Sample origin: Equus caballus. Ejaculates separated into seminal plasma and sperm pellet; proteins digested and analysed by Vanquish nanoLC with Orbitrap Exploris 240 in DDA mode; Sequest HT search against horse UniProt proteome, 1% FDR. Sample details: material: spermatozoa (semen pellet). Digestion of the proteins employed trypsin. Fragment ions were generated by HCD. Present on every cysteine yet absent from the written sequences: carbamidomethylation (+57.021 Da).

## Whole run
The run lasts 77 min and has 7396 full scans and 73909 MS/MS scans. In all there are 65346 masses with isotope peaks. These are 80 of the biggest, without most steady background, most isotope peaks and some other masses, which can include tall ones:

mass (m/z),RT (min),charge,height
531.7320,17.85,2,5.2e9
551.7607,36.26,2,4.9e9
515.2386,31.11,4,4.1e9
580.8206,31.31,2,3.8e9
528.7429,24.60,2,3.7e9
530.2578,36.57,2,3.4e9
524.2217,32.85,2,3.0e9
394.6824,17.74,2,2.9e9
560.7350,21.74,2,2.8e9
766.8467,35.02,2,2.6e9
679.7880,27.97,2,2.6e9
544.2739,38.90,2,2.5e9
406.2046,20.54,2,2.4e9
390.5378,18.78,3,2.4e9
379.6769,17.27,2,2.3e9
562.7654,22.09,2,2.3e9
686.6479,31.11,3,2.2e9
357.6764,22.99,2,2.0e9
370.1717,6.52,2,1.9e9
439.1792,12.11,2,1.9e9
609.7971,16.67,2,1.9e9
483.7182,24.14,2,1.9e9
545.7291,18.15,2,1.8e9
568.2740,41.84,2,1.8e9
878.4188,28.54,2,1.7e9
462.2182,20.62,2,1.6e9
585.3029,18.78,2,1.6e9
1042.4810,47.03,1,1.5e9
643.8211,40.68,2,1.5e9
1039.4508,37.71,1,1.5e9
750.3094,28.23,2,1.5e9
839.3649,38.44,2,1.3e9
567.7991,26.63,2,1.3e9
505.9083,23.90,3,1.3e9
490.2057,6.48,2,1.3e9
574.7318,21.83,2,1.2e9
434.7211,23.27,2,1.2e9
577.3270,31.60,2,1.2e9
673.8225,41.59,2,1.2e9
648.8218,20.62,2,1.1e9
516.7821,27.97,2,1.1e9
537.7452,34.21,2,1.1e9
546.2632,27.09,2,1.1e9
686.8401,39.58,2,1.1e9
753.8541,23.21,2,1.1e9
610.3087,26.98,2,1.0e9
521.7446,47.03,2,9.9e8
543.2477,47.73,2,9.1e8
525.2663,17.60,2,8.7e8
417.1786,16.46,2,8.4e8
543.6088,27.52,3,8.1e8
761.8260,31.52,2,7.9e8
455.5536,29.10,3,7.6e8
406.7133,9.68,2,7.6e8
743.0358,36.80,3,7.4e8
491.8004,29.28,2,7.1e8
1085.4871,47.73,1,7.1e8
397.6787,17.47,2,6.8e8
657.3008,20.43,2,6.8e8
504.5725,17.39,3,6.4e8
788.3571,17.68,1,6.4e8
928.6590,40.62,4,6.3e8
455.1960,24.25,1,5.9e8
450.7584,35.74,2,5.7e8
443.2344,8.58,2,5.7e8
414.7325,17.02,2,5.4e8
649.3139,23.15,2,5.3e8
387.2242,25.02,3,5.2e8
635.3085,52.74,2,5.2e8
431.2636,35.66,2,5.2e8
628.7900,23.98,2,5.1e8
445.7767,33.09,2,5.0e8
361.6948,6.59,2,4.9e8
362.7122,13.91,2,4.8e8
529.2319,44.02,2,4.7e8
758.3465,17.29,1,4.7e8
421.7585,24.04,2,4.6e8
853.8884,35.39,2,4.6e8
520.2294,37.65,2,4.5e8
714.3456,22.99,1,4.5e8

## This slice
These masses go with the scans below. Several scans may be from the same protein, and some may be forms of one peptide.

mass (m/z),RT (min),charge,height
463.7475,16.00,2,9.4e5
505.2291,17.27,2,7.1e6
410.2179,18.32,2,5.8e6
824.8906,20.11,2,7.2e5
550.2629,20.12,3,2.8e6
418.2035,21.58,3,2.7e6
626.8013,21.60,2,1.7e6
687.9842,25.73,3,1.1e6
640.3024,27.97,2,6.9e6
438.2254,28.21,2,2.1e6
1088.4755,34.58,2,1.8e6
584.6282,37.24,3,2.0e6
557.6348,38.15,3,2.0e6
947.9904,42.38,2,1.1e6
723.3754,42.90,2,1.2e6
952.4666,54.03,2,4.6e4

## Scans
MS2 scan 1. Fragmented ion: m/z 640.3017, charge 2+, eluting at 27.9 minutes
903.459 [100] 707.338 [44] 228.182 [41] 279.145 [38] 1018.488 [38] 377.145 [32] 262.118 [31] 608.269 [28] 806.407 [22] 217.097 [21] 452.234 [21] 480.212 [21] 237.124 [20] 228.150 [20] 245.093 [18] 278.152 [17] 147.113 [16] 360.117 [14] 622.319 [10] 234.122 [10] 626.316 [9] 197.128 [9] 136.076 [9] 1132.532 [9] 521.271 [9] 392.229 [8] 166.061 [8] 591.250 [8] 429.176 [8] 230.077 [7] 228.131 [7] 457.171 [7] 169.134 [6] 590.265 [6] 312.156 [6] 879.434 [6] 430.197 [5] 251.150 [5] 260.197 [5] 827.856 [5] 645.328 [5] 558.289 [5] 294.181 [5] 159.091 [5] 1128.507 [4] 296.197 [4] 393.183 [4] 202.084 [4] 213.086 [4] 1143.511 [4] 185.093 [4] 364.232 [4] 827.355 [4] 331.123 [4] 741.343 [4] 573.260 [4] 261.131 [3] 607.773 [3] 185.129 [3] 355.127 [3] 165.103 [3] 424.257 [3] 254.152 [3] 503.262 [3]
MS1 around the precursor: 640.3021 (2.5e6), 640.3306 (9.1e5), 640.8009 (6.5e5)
Peaks accounted for: 147.113 y1 | 278.152 y2 | 393.183 y3 | 480.212 y4 | 608.269 y5 | 707.338 y6 | 806.407 y7 | 903.459 y8 | 452.234 y8++ | 1018.488 y9 | 1132.532 y10 | 262.118 b2 | 377.145 b3 | 573.260 b5 | 590.265 y5-H2O | 591.250 y5-NH3 | 245.093 b2-NH3 | 360.117 b3-NH3 | 457.171 b4-NH3 | 234.122 a2 | 169.134 PV-CO internal | 185.093 DP-CO internal | 197.128 PV internal | 202.084 ND-CO internal | 213.086 DP internal | 230.077 ND internal | 296.197 PVV internal | 312.156 DPV internal | 331.123 QSD internal | 424.257 PVVQ internal | 626.316 PVVQSD internal
Sequence: FNDPVVQSDMK
How sure: 99%
Alternative assignments: none in contention

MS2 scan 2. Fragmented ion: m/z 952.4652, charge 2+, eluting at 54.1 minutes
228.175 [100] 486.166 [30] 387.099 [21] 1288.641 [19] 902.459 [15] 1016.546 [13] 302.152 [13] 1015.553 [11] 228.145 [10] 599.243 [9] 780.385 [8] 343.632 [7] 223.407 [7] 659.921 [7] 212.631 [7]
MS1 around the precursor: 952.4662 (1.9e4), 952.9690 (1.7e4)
Peaks accounted for: 902.459 y8 | 1015.553 y9 | 1288.641 y11 | 387.099 b3-NH3 | 486.166 b4-NH3 | 599.243 b5-NH3
Sequence: CNEVLSWLEANQLAEK
How sure: 60%
Alternative assignments: none in contention

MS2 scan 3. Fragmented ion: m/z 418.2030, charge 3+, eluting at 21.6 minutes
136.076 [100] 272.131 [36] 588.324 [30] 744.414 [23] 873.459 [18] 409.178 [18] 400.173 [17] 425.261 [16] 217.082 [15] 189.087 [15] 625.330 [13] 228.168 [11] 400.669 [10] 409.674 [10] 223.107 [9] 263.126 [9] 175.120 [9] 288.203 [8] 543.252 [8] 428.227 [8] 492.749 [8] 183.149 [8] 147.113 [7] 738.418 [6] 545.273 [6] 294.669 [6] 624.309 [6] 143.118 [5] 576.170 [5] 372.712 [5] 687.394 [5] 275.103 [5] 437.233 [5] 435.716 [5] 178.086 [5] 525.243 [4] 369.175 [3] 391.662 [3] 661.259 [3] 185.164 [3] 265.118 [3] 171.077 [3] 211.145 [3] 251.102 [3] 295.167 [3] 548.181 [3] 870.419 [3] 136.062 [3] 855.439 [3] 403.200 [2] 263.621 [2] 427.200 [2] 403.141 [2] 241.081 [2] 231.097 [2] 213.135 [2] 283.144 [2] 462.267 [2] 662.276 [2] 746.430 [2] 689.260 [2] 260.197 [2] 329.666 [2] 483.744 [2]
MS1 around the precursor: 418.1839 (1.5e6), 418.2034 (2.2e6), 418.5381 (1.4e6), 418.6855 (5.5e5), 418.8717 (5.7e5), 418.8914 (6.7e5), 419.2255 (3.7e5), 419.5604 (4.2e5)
Peaks accounted for: 175.120 y1 | 288.203 y2 | 425.261 y3 | 213.135 y3++ | 588.324 y4 | 294.669 y4++ | 687.394 y5 | 744.414 y6 | 372.712 y6++ | 873.459 y7 | 437.233 y7++ | 545.273 y9++ | 251.102 b2 | 855.439 y7-H2O | 428.227 y7-H2O++ | 492.749 y8-H2O++ | 223.107 a2 | 189.087 SE-CO internal | 217.082 SE internal | 136.076 Y immonium
Sequence: YSEEGVYHIR
How sure: 99%
Alternative assignments: none in contention

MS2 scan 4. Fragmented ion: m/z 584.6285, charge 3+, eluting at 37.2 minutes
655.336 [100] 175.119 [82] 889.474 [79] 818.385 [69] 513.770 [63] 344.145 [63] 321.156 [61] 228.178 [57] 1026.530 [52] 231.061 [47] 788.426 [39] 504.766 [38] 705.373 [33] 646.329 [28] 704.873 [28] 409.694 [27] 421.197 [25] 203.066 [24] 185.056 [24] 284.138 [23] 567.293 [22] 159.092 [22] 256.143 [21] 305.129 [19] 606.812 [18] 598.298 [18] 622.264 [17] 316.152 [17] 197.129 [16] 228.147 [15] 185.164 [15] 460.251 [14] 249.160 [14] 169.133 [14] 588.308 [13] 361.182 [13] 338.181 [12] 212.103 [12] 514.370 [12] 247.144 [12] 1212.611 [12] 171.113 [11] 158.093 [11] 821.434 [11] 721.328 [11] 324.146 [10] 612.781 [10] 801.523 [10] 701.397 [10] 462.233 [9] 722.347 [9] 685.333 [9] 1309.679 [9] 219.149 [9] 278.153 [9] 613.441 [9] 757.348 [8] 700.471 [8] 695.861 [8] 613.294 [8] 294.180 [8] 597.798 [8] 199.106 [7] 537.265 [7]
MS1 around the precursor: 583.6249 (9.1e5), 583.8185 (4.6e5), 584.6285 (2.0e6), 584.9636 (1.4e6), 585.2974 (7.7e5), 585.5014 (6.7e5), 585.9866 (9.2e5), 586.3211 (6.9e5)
Peaks accounted for: 175.119 y1 | 361.182 y3 | 460.251 y4 | 588.308 y5 | 701.397 y6 | 788.426 y7 | 889.474 y8 | 1026.530 y9 | 513.770 y9++ | 1212.611 y10 | 606.812 y10++ | 655.336 y11++ | 704.873 y12++ | 231.061 b2 | 344.145 b3 | 158.093 y1-NH3 | 504.766 y9-H2O++ | 597.798 y10-H2O++ | 598.298 y10-NH3++ | 646.329 y11-H2O++ | 695.861 y12-H2O++ | 203.066 a2 | 316.152 a3 | 169.133 VP-CO internal | 171.113 VA internal | 197.129 VP internal | 256.143 PW-CO internal | 284.138 PW internal | 324.146 WH internal | 421.197 PWH internal | 159.092 W immonium | 705.373 y12++ 13C
Sequence: DDIVPWHTSLQVADR
How sure: 99%
Alternative assignments: none in contention

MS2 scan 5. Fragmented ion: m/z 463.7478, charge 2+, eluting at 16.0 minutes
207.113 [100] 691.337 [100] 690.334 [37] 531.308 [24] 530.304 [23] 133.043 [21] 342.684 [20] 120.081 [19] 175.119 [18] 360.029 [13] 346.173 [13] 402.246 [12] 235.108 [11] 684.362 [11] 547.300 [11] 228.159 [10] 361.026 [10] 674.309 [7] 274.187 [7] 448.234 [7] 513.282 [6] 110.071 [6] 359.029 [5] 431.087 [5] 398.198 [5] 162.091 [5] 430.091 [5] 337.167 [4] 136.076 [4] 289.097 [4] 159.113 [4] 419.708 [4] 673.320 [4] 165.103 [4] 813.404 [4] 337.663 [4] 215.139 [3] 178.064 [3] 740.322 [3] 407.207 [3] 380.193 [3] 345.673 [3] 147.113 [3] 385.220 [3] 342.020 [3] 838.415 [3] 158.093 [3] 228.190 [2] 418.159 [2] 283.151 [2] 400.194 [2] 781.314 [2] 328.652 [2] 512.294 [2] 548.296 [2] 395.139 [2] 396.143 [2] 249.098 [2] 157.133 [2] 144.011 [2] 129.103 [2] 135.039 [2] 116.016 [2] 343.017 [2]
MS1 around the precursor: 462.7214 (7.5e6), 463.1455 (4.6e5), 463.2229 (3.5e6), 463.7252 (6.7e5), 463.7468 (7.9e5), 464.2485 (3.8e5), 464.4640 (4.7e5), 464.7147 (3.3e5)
Peaks accounted for: 175.119 y1 | 448.234 y3 | 547.300 y4 | 684.362 y5 | 342.684 y5++ | 813.404 y6 | 407.207 y6++ | 380.193 b3 | 158.093 y1-NH3 | 398.198 y6-H2O++ | 215.139 a2 | 110.071 H immonium | 133.043 C(cam) immonium
Sequence: IEHVCIR
How sure: 99%
Alternative assignments: none in contention
Probable co-eluting peptide: SFCQQVR/2 at m/z 462.72, with 235.108 b2 | 274.187 y2 | 395.139 b3 | 402.246 y3 | 530.304 y4 | 690.334 y5

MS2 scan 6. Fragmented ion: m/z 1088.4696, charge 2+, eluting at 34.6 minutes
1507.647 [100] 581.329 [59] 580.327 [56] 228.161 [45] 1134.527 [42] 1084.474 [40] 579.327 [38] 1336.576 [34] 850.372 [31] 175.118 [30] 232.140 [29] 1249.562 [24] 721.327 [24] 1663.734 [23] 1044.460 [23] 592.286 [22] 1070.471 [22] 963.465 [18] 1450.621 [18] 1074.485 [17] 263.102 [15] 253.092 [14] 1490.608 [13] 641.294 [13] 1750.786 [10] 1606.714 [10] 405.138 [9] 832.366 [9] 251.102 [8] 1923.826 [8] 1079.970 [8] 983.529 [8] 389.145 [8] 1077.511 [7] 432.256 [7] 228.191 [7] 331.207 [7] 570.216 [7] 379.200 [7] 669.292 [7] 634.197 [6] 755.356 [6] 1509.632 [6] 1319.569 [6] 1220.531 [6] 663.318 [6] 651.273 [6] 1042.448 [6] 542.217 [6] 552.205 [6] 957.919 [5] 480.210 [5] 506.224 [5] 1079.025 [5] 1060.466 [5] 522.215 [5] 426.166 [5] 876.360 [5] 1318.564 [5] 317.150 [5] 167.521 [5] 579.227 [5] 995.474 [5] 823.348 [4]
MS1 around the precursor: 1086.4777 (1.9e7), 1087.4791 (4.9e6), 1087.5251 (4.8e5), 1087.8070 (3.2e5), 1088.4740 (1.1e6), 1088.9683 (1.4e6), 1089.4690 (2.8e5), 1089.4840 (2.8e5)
Peaks accounted for: 175.118 y1 | 232.140 y2 | 331.207 y3 | 432.256 y4 | 592.286 y5 | 721.327 y6 | 850.372 y7 | 963.465 y8 | 1077.511 y9 | 1134.527 y10 | 1249.562 y11 | 1336.576 y12 | 1450.621 y13 | 1507.647 y14 | 1606.714 y15 | 1663.734 y16 | 832.366 y16++ | 1750.786 y17 | 263.102 b2 | 426.166 b3 | 570.216 b5 | 669.292 b6 | 1060.466 y9-NH3 | 1318.564 y12-H2O | 1319.569 y12-NH3 | 1490.608 y14-NH3 | 552.205 b5-H2O | 651.273 b6-H2O | 641.294 a6 | 1079.970 parent-NH3++ | 251.102 YS internal
Sequence: FDYSGVGNSDGNLEECTVGR
How sure: 99%
Alternative assignments: none in contention

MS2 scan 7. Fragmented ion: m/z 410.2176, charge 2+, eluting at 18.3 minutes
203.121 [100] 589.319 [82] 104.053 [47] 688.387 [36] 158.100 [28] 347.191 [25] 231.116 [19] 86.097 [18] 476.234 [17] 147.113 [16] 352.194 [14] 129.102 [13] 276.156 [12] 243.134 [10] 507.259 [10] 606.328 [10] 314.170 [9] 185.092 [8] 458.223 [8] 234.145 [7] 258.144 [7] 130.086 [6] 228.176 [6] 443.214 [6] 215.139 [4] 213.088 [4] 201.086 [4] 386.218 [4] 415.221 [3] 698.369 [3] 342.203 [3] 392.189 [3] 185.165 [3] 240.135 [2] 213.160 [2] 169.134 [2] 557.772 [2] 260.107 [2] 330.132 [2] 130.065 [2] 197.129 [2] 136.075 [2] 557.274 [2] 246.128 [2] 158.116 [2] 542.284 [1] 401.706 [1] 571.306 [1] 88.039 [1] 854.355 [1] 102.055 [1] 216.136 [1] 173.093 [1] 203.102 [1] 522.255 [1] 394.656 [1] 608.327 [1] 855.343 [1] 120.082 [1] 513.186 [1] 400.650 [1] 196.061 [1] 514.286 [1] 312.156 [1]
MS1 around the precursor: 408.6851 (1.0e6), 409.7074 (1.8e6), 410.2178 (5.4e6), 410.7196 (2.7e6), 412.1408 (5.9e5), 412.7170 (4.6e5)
Peaks accounted for: 147.113 y1 | 276.156 y2 | 347.191 y3 | 476.234 y4 | 589.319 y5 | 688.387 y6 | 231.116 b2 | 129.102 y1-H2O | 130.086 y1-NH3 | 258.144 y2-H2O | 458.223 y4-H2O | 571.306 y5-H2O | 203.121 a2 | 401.706 parent-NH3++ | 173.093 EA-CO internal | 185.165 VL-CO internal | 201.086 EA internal | 213.160 VL internal | 215.139 LE-CO internal | 243.134 LE internal | 314.170 LEA internal | 330.132 EAE internal | 342.203 VLE internal | 443.214 LEAE internal | 86.097 L/I immonium | 102.055 E immonium | 104.053 M immonium
Sequence: MVLEAEK
How sure: 99%
Alternative assignments: none in contention

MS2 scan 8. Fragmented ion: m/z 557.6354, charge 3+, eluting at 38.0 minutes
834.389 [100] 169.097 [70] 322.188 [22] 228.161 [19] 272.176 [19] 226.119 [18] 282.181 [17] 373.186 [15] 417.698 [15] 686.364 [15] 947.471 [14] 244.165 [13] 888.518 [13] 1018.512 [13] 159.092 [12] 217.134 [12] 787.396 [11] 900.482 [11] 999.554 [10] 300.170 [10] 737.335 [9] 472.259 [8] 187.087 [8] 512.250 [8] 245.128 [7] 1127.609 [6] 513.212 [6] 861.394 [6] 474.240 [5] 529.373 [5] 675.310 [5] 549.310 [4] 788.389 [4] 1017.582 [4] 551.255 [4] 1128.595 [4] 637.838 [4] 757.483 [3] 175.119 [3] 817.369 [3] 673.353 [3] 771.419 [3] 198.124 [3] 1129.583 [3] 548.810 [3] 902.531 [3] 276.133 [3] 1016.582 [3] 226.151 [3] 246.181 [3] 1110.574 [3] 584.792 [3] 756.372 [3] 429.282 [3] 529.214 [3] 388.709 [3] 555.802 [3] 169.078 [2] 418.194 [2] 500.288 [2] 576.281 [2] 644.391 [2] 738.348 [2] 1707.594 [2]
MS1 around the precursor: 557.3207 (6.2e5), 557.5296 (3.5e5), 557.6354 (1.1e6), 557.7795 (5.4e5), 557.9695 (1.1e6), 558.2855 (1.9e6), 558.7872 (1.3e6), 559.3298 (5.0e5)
Peaks accounted for: 244.165 y2 | 429.282 y4 | 673.353 y6 | 787.396 y7 | 900.482 y8 | 999.554 y9 | 1127.609 y10 | 637.838 y11++ | 686.364 y12++ | 300.170 b2 | 771.419 b6 | 1110.574 y10-NH3 | 555.802 y10-NH3++ | 272.176 a2 | 373.186 PFQ internal | 472.259 PFQV internal | 159.092 W immonium
Sequence: LWPFQVINDEGKPK
How sure: 99%
Alternative assignments: none in contention

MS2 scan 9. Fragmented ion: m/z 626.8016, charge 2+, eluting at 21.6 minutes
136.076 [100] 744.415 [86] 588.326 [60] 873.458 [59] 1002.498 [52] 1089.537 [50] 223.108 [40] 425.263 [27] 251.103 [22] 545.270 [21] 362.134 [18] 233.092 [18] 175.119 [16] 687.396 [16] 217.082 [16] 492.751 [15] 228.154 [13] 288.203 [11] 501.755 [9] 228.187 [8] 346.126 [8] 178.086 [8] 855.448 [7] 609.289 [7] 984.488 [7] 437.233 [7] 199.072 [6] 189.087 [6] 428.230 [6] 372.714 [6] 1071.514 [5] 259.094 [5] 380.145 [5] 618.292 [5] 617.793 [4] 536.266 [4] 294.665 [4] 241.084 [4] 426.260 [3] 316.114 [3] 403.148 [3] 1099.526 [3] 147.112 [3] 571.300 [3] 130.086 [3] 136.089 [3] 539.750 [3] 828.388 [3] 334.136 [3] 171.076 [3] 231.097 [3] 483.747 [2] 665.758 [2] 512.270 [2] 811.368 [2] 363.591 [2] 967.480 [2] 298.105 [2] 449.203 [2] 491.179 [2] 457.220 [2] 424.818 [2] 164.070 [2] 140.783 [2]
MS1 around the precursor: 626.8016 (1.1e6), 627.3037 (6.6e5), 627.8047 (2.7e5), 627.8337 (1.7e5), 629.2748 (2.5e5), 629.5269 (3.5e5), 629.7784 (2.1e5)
Same neutral mass as scan 3, at another charge and at about the same time. Recurring here: that scan's y3, y4, y5, y6, y6++, y7, y7++ and y9++.
Peaks accounted for: 175.119 y1 | 288.203 y2 | 425.263 y3 | 588.326 y4 | 687.396 y5 | 744.415 y6 | 372.714 y6++ | 873.458 y7 | 437.233 y7++ | 1002.498 y8 | 501.755 y8++ | 1089.537 y9 | 545.270 y9++ | 251.103 b2 | 380.145 b3 | 539.750 b9++ | 571.300 y4-NH3 | 855.448 y7-H2O | 428.230 y7-H2O++ | 984.488 y8-H2O | 492.751 y8-H2O++ | 1071.514 y9-H2O | 536.266 y9-H2O++ | 233.092 b2-H2O | 362.134 b3-H2O | 491.179 b4-H2O | 223.108 a2 | 617.793 parent-H2O++ | 618.292 parent-NH3++ | 189.087 SE-CO internal | 199.072 SE-H2O internal | 217.082 SE internal | 231.097 EE-CO internal | 241.084 EE-H2O internal | 259.094 EE internal | 298.105 EEG-H2O internal | 316.114 EEG internal | 346.126 SEE internal | 403.148 SEEG internal | 449.203 EGVY internal | 457.220 GVYH internal | 136.076 Y immonium
Sequence: YSEEGVYHIR
How sure: 99%
Alternative assignments: none in contention

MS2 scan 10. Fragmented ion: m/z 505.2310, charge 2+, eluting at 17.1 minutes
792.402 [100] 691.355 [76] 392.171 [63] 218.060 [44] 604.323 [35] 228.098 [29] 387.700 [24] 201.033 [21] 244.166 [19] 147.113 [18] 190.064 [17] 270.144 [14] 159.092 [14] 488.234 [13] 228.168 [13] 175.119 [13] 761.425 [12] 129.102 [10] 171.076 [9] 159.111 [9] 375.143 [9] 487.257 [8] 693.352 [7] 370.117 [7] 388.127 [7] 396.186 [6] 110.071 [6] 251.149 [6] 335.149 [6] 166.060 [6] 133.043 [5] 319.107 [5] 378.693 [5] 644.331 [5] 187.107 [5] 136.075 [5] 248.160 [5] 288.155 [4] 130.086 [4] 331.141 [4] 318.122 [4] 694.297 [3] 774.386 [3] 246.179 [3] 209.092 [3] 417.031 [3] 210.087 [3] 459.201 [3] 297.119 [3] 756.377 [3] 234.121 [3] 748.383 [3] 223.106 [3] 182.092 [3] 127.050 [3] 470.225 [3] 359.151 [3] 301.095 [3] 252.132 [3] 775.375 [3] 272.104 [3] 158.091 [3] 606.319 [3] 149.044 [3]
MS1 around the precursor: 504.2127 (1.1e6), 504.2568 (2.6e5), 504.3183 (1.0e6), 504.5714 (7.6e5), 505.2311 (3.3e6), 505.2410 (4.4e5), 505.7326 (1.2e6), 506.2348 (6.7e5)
Peaks accounted for: 175.119 y1 | 335.149 y2 | 392.171 y3 | 604.323 y5 | 691.355 y6 | 792.402 y7 | 218.060 b2 | 319.107 b3 | 158.091 y1-NH3 | 318.122 y2-NH3 | 375.143 y3-NH3 | 774.386 y7-H2O | 775.375 y7-NH3 | 387.700 y7-H2O++ | 301.095 b3-H2O | 388.127 b4-H2O | 190.064 a2 | 159.111 SV-CO internal | 187.107 SV internal | 270.144 TSV-H2O internal | 288.155 TSV internal | 331.141 IGC internal | 133.043 C(cam) immonium
Sequence: GCTSVIGCR
How sure: 99%
Alternative assignments: none in contention

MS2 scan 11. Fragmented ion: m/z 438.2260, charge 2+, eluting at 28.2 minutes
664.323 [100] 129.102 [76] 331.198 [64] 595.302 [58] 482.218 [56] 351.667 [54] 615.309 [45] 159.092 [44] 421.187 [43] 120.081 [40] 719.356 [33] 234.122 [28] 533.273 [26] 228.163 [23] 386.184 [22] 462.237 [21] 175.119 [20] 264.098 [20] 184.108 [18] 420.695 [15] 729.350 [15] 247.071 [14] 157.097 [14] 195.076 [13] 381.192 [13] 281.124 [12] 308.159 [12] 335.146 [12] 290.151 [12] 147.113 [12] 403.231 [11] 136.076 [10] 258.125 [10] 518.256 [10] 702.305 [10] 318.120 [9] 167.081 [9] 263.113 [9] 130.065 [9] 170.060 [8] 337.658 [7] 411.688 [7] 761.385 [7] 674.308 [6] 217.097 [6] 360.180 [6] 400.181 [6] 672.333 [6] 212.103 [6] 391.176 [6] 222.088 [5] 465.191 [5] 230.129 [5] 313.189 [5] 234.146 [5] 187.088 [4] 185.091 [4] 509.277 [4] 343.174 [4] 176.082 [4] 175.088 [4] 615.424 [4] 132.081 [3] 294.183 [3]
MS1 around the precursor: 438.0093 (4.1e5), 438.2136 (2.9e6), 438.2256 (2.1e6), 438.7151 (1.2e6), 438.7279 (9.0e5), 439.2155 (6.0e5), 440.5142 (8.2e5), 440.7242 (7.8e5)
Peaks accounted for: 147.113 y1 | 234.146 y2 | 331.198 y3 | 462.237 y4 | 533.273 y5 | 719.356 y6 | 360.180 y6++ | 157.097 b2 | 343.174 b3 | 729.350 b7 | 313.189 y3-H2O | 351.667 y6-NH3++ | 129.102 a2 | 159.092 W immonium
Sequence: GVWAMPSK
How sure: 99%
Alternative assignments: none in contention

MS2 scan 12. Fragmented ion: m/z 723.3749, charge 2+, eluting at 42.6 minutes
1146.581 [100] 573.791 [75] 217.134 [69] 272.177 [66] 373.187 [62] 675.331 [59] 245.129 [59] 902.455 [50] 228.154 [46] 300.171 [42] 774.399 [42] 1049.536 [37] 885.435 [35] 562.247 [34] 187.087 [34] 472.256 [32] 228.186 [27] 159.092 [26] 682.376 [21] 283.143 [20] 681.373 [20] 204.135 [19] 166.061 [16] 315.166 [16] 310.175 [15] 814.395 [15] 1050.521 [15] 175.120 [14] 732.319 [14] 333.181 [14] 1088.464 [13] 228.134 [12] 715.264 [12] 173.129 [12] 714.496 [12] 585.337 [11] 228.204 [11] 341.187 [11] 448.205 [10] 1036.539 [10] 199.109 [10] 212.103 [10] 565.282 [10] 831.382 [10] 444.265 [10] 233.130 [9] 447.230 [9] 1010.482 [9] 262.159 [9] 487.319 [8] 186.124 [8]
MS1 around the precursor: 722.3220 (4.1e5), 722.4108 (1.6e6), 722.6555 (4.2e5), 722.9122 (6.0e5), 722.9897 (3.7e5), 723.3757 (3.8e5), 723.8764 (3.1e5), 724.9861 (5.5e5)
Relative to scan 8, this peptide measures about 225.15 Da lighter. Recurring here: scan 8's b2. Moved by the same mass: that scan's y4 to 204.135 (y2 here), y6 to 448.205 (y4 here), y7 to 562.247 (y5 here), y8 to 675.331 (y6 here), y9 to 774.399 (y7 here).
Peaks accounted for: 204.135 y2 | 333.181 y3 | 448.205 y4 | 562.247 y5 | 675.331 y6 | 774.399 y7 | 902.455 y8 | 1049.536 y9 | 1146.581 y10 | 573.791 y10++ | 300.171 b2 | 186.124 y2-H2O | 315.166 y3-H2O | 885.435 y8-NH3 | 565.282 y10-NH3++ | 272.177 a2 | 217.134 PF-CO internal | 228.134 QV internal | 245.129 PF internal | 373.187 PFQ internal | 472.256 PFQV internal | 585.337 PFQVI internal | 159.092 W immonium
Sequence: LWPFQVINDEGK
How sure: 99%
Alternative assignments: none in contention

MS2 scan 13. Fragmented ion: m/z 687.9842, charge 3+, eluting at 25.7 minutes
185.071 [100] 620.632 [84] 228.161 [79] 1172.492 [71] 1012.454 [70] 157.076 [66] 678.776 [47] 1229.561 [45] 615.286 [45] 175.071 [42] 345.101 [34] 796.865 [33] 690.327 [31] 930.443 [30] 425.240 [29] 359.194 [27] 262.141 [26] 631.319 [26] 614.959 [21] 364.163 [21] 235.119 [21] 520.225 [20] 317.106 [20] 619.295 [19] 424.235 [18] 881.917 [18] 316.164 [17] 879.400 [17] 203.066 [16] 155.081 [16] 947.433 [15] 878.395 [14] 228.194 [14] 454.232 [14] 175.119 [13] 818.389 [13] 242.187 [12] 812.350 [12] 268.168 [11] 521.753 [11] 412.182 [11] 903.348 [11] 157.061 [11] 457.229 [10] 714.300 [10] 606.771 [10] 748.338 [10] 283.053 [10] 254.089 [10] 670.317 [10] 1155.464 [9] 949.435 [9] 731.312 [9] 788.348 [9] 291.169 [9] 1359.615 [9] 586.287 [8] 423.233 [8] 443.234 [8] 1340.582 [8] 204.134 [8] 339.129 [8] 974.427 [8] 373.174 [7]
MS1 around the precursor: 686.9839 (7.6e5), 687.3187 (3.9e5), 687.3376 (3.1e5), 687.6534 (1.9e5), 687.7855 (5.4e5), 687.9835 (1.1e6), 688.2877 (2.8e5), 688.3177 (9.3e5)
Peaks accounted for: 262.141 y2 | 520.225 y4 | 619.295 y5 | 690.327 y6 | 818.389 y7 | 947.433 y8 | 1229.561 y11 | 615.286 y11++ | 748.338 y13++ | 796.865 y14++ | 881.917 y16++ | 620.632 y17+++ | 203.066 b2 | 373.174 y3-H2O | 606.771 y11-NH3++ | 788.348 y14-NH3++ | 339.129 b4-H2O | 175.071 a2 | 268.168 PGL internal | 364.163 PHE internal | 412.182 EPGQ internal | 631.319 PGLPHE internal
Sequence: DSPGLPHEPGQEQAVEEDK
How sure: 99%
Alternative assignments: none in contention

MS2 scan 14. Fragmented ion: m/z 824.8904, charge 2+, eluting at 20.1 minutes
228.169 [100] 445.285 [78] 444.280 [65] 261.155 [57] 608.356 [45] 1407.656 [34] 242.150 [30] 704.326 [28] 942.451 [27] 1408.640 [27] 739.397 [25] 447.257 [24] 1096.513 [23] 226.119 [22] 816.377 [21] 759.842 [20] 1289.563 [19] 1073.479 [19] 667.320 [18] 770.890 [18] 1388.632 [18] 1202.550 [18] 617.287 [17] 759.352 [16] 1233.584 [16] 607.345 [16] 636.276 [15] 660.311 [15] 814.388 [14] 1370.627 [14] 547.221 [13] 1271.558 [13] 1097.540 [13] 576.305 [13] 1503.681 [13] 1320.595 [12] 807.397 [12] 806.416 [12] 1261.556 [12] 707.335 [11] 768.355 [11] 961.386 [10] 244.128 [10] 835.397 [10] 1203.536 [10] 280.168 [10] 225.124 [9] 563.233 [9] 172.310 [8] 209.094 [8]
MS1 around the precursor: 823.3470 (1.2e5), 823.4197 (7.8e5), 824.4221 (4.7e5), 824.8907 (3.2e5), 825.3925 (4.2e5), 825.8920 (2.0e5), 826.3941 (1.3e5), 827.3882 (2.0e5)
Peaks accounted for: 261.155 y2 | 447.257 y4 | 576.305 y5 | 707.335 y6 | 835.397 y7 | 1096.513 y9 | 1233.584 y10 | 617.287 y10++ | 1320.595 y11 | 1407.656 y12 | 704.326 y12++ | 768.355 y13++ | 242.150 b2 | 667.320 b6 | 814.388 b7 | 942.451 b8 | 1073.479 b9 | 1202.550 b10 | 1289.563 b11 | 1388.632 b12 | 244.128 y2-NH3 | 759.352 y13-H2O++ | 759.842 y13-NH3++ | 225.124 b2-NH3 | 1271.558 b11-H2O | 636.276 b11-H2O++ | 1370.627 b12-H2O | 816.377 parent-NH3++
Sequence: IQSSHNFQMESVNK
How sure: 99%
Alternative assignments: none in contention

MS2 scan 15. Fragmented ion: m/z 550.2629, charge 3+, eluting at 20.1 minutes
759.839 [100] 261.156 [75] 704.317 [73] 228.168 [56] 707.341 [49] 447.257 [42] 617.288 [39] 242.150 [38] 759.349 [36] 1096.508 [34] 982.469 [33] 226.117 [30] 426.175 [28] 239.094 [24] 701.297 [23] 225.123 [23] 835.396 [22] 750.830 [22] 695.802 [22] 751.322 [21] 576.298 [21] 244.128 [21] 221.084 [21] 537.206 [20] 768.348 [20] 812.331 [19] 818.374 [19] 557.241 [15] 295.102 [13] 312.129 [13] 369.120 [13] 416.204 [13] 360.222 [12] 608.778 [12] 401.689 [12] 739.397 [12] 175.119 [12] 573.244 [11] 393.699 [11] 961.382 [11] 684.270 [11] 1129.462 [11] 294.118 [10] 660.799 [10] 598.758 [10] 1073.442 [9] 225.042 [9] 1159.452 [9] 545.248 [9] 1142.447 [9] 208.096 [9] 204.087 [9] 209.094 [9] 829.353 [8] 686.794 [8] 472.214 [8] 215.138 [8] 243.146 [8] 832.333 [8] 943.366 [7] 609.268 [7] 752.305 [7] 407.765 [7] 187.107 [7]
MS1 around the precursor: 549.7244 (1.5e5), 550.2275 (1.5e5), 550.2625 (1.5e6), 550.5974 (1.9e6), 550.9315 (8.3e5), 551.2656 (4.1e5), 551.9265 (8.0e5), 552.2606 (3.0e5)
The same neutral mass as scan 14, at another charge and at about the same time. Shared peaks include that scan's y4, y5, y6, y7, y9, y10++, y12++ and y13++.
Peaks accounted for: 261.156 y2 | 360.222 y3 | 447.257 y4 | 576.298 y5 | 707.341 y6 | 835.396 y7 | 982.469 y8 | 1096.508 y9 | 617.288 y10++ | 660.799 y11++ | 704.317 y12++ | 768.348 y13++ | 242.150 b2 | 243.146 y2-H2O | 244.128 y2-NH3 | 818.374 y7-NH3 | 608.778 y10-NH3++ | 695.802 y12-NH3++ | 759.349 y13-H2O++ | 759.839 y13-NH3++ | 225.123 b2-NH3 | 187.107 SV internal | 294.118 SSH-H2O internal | 312.129 SSH internal | 426.175 SSHN internal
Sequence: IQSSHNFQMESVNK
How sure: 99%
Alternative assignments: none in contention

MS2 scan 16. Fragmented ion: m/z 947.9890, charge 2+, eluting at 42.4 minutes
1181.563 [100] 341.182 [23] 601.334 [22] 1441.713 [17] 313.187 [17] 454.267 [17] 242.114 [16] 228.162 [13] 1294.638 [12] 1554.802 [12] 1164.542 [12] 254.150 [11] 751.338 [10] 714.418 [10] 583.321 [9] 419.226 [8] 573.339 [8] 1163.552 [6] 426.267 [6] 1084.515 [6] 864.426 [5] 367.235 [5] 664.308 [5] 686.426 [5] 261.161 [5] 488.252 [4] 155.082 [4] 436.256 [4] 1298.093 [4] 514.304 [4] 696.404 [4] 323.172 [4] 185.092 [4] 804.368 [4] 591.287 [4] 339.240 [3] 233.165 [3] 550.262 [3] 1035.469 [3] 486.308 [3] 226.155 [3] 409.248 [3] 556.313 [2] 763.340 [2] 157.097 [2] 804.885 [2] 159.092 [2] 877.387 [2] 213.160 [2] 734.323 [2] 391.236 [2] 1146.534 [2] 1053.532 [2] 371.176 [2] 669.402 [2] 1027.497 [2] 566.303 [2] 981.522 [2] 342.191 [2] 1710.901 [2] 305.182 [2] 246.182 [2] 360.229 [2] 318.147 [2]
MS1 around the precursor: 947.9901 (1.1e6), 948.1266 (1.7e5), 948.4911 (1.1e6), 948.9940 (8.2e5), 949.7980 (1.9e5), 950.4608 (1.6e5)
Peaks accounted for: 305.182 y3 | 419.226 y4 | 550.262 y5 | 664.308 y6 | 751.338 y7 | 864.426 y8 | 1027.497 y9 | 1084.515 y10 | 1181.563 y11 | 591.287 y11++ | 1294.638 y12 | 1441.713 y13 | 1554.802 y14 | 1710.901 y16 | 185.092 b2 | 242.114 b3 | 341.182 b4 | 454.267 b5 | 601.334 b6 | 714.418 b7 | 734.323 y7-NH3 | 1163.552 y11-H2O | 1164.542 y11-NH3 | 323.172 b4-H2O | 436.256 b5-H2O | 583.321 b6-H2O | 696.404 b7-H2O | 157.097 a2 | 313.187 a4 | 573.339 a6 | 686.426 a7 | 155.082 PG internal | 213.160 VI internal | 233.165 IF-CO internal | 254.150 PGV internal | 261.161 IF internal | 318.147 PGY internal | 360.229 VIF internal | 367.235 PGVI internal | 514.304 PGVIF internal
Sequence: SPGVIFIPGYISNMNGTK
How sure: 99%
Alternative assignments: none in contention

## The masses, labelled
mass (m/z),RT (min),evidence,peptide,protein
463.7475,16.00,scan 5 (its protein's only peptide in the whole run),IEHVCIR,RAM1 (rests on one peptide)
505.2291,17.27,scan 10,GCTSVIGCR,TEX101
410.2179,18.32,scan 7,MVLEAEK,HSPA1L
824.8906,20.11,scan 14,IQSSHNFQMESVNK,GOLM1
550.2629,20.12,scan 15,IQSSHNFQMESVNK,GOLM1
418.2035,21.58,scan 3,YSEEGVYHIR,ABHD10
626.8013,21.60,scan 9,YSEEGVYHIR,ABHD10
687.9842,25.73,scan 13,DSPGLPHEPGQEQAVEEDK,GOLM1
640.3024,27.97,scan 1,FNDPVVQSDMK,HSPA1L
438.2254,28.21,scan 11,GVWAMPSK,ABHD10
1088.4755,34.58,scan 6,FDYSGVGNSDGNLEECTVGR,ABHD10
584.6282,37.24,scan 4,DDIVPWHTSLQVADR,ABHD10
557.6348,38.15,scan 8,LWPFQVINDEGKPK,HSPA1L
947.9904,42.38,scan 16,SPGVIFIPGYISNMNGTK,ABHD10
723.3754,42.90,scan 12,LWPFQVINDEGK,HSPA1L
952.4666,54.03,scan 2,CNEVLSWLEANQLAEK (uncertain),"HSPA1L, if the peptide is right"

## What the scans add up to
- Scans 1, 7, 8 and 12: 4 peptides of Heat shock 70 kDa protein 1-like (HSPA1L, A0A9L0QWJ4). These scans cover residues 815-839 and 1255-1261 of its 1376 residues. Scan 2 may belong here too.
- Scans 3, 4, 6, 9, 11 and 16: 5 peptides of Palmitoyl-protein thioesterase ABHD10, mitochondrial (ABHD10, F6ZNA7). These scans cover residues 75-92, 110-129, 201-218 and 249-263 of its 306 residues.
- Scans 13, 14 and 15: 2 peptides of Golgi membrane protein 1 (GOLM1, A0A9L0R3F3). These scans cover residues 84-97 and 298-316 of its 431 residues.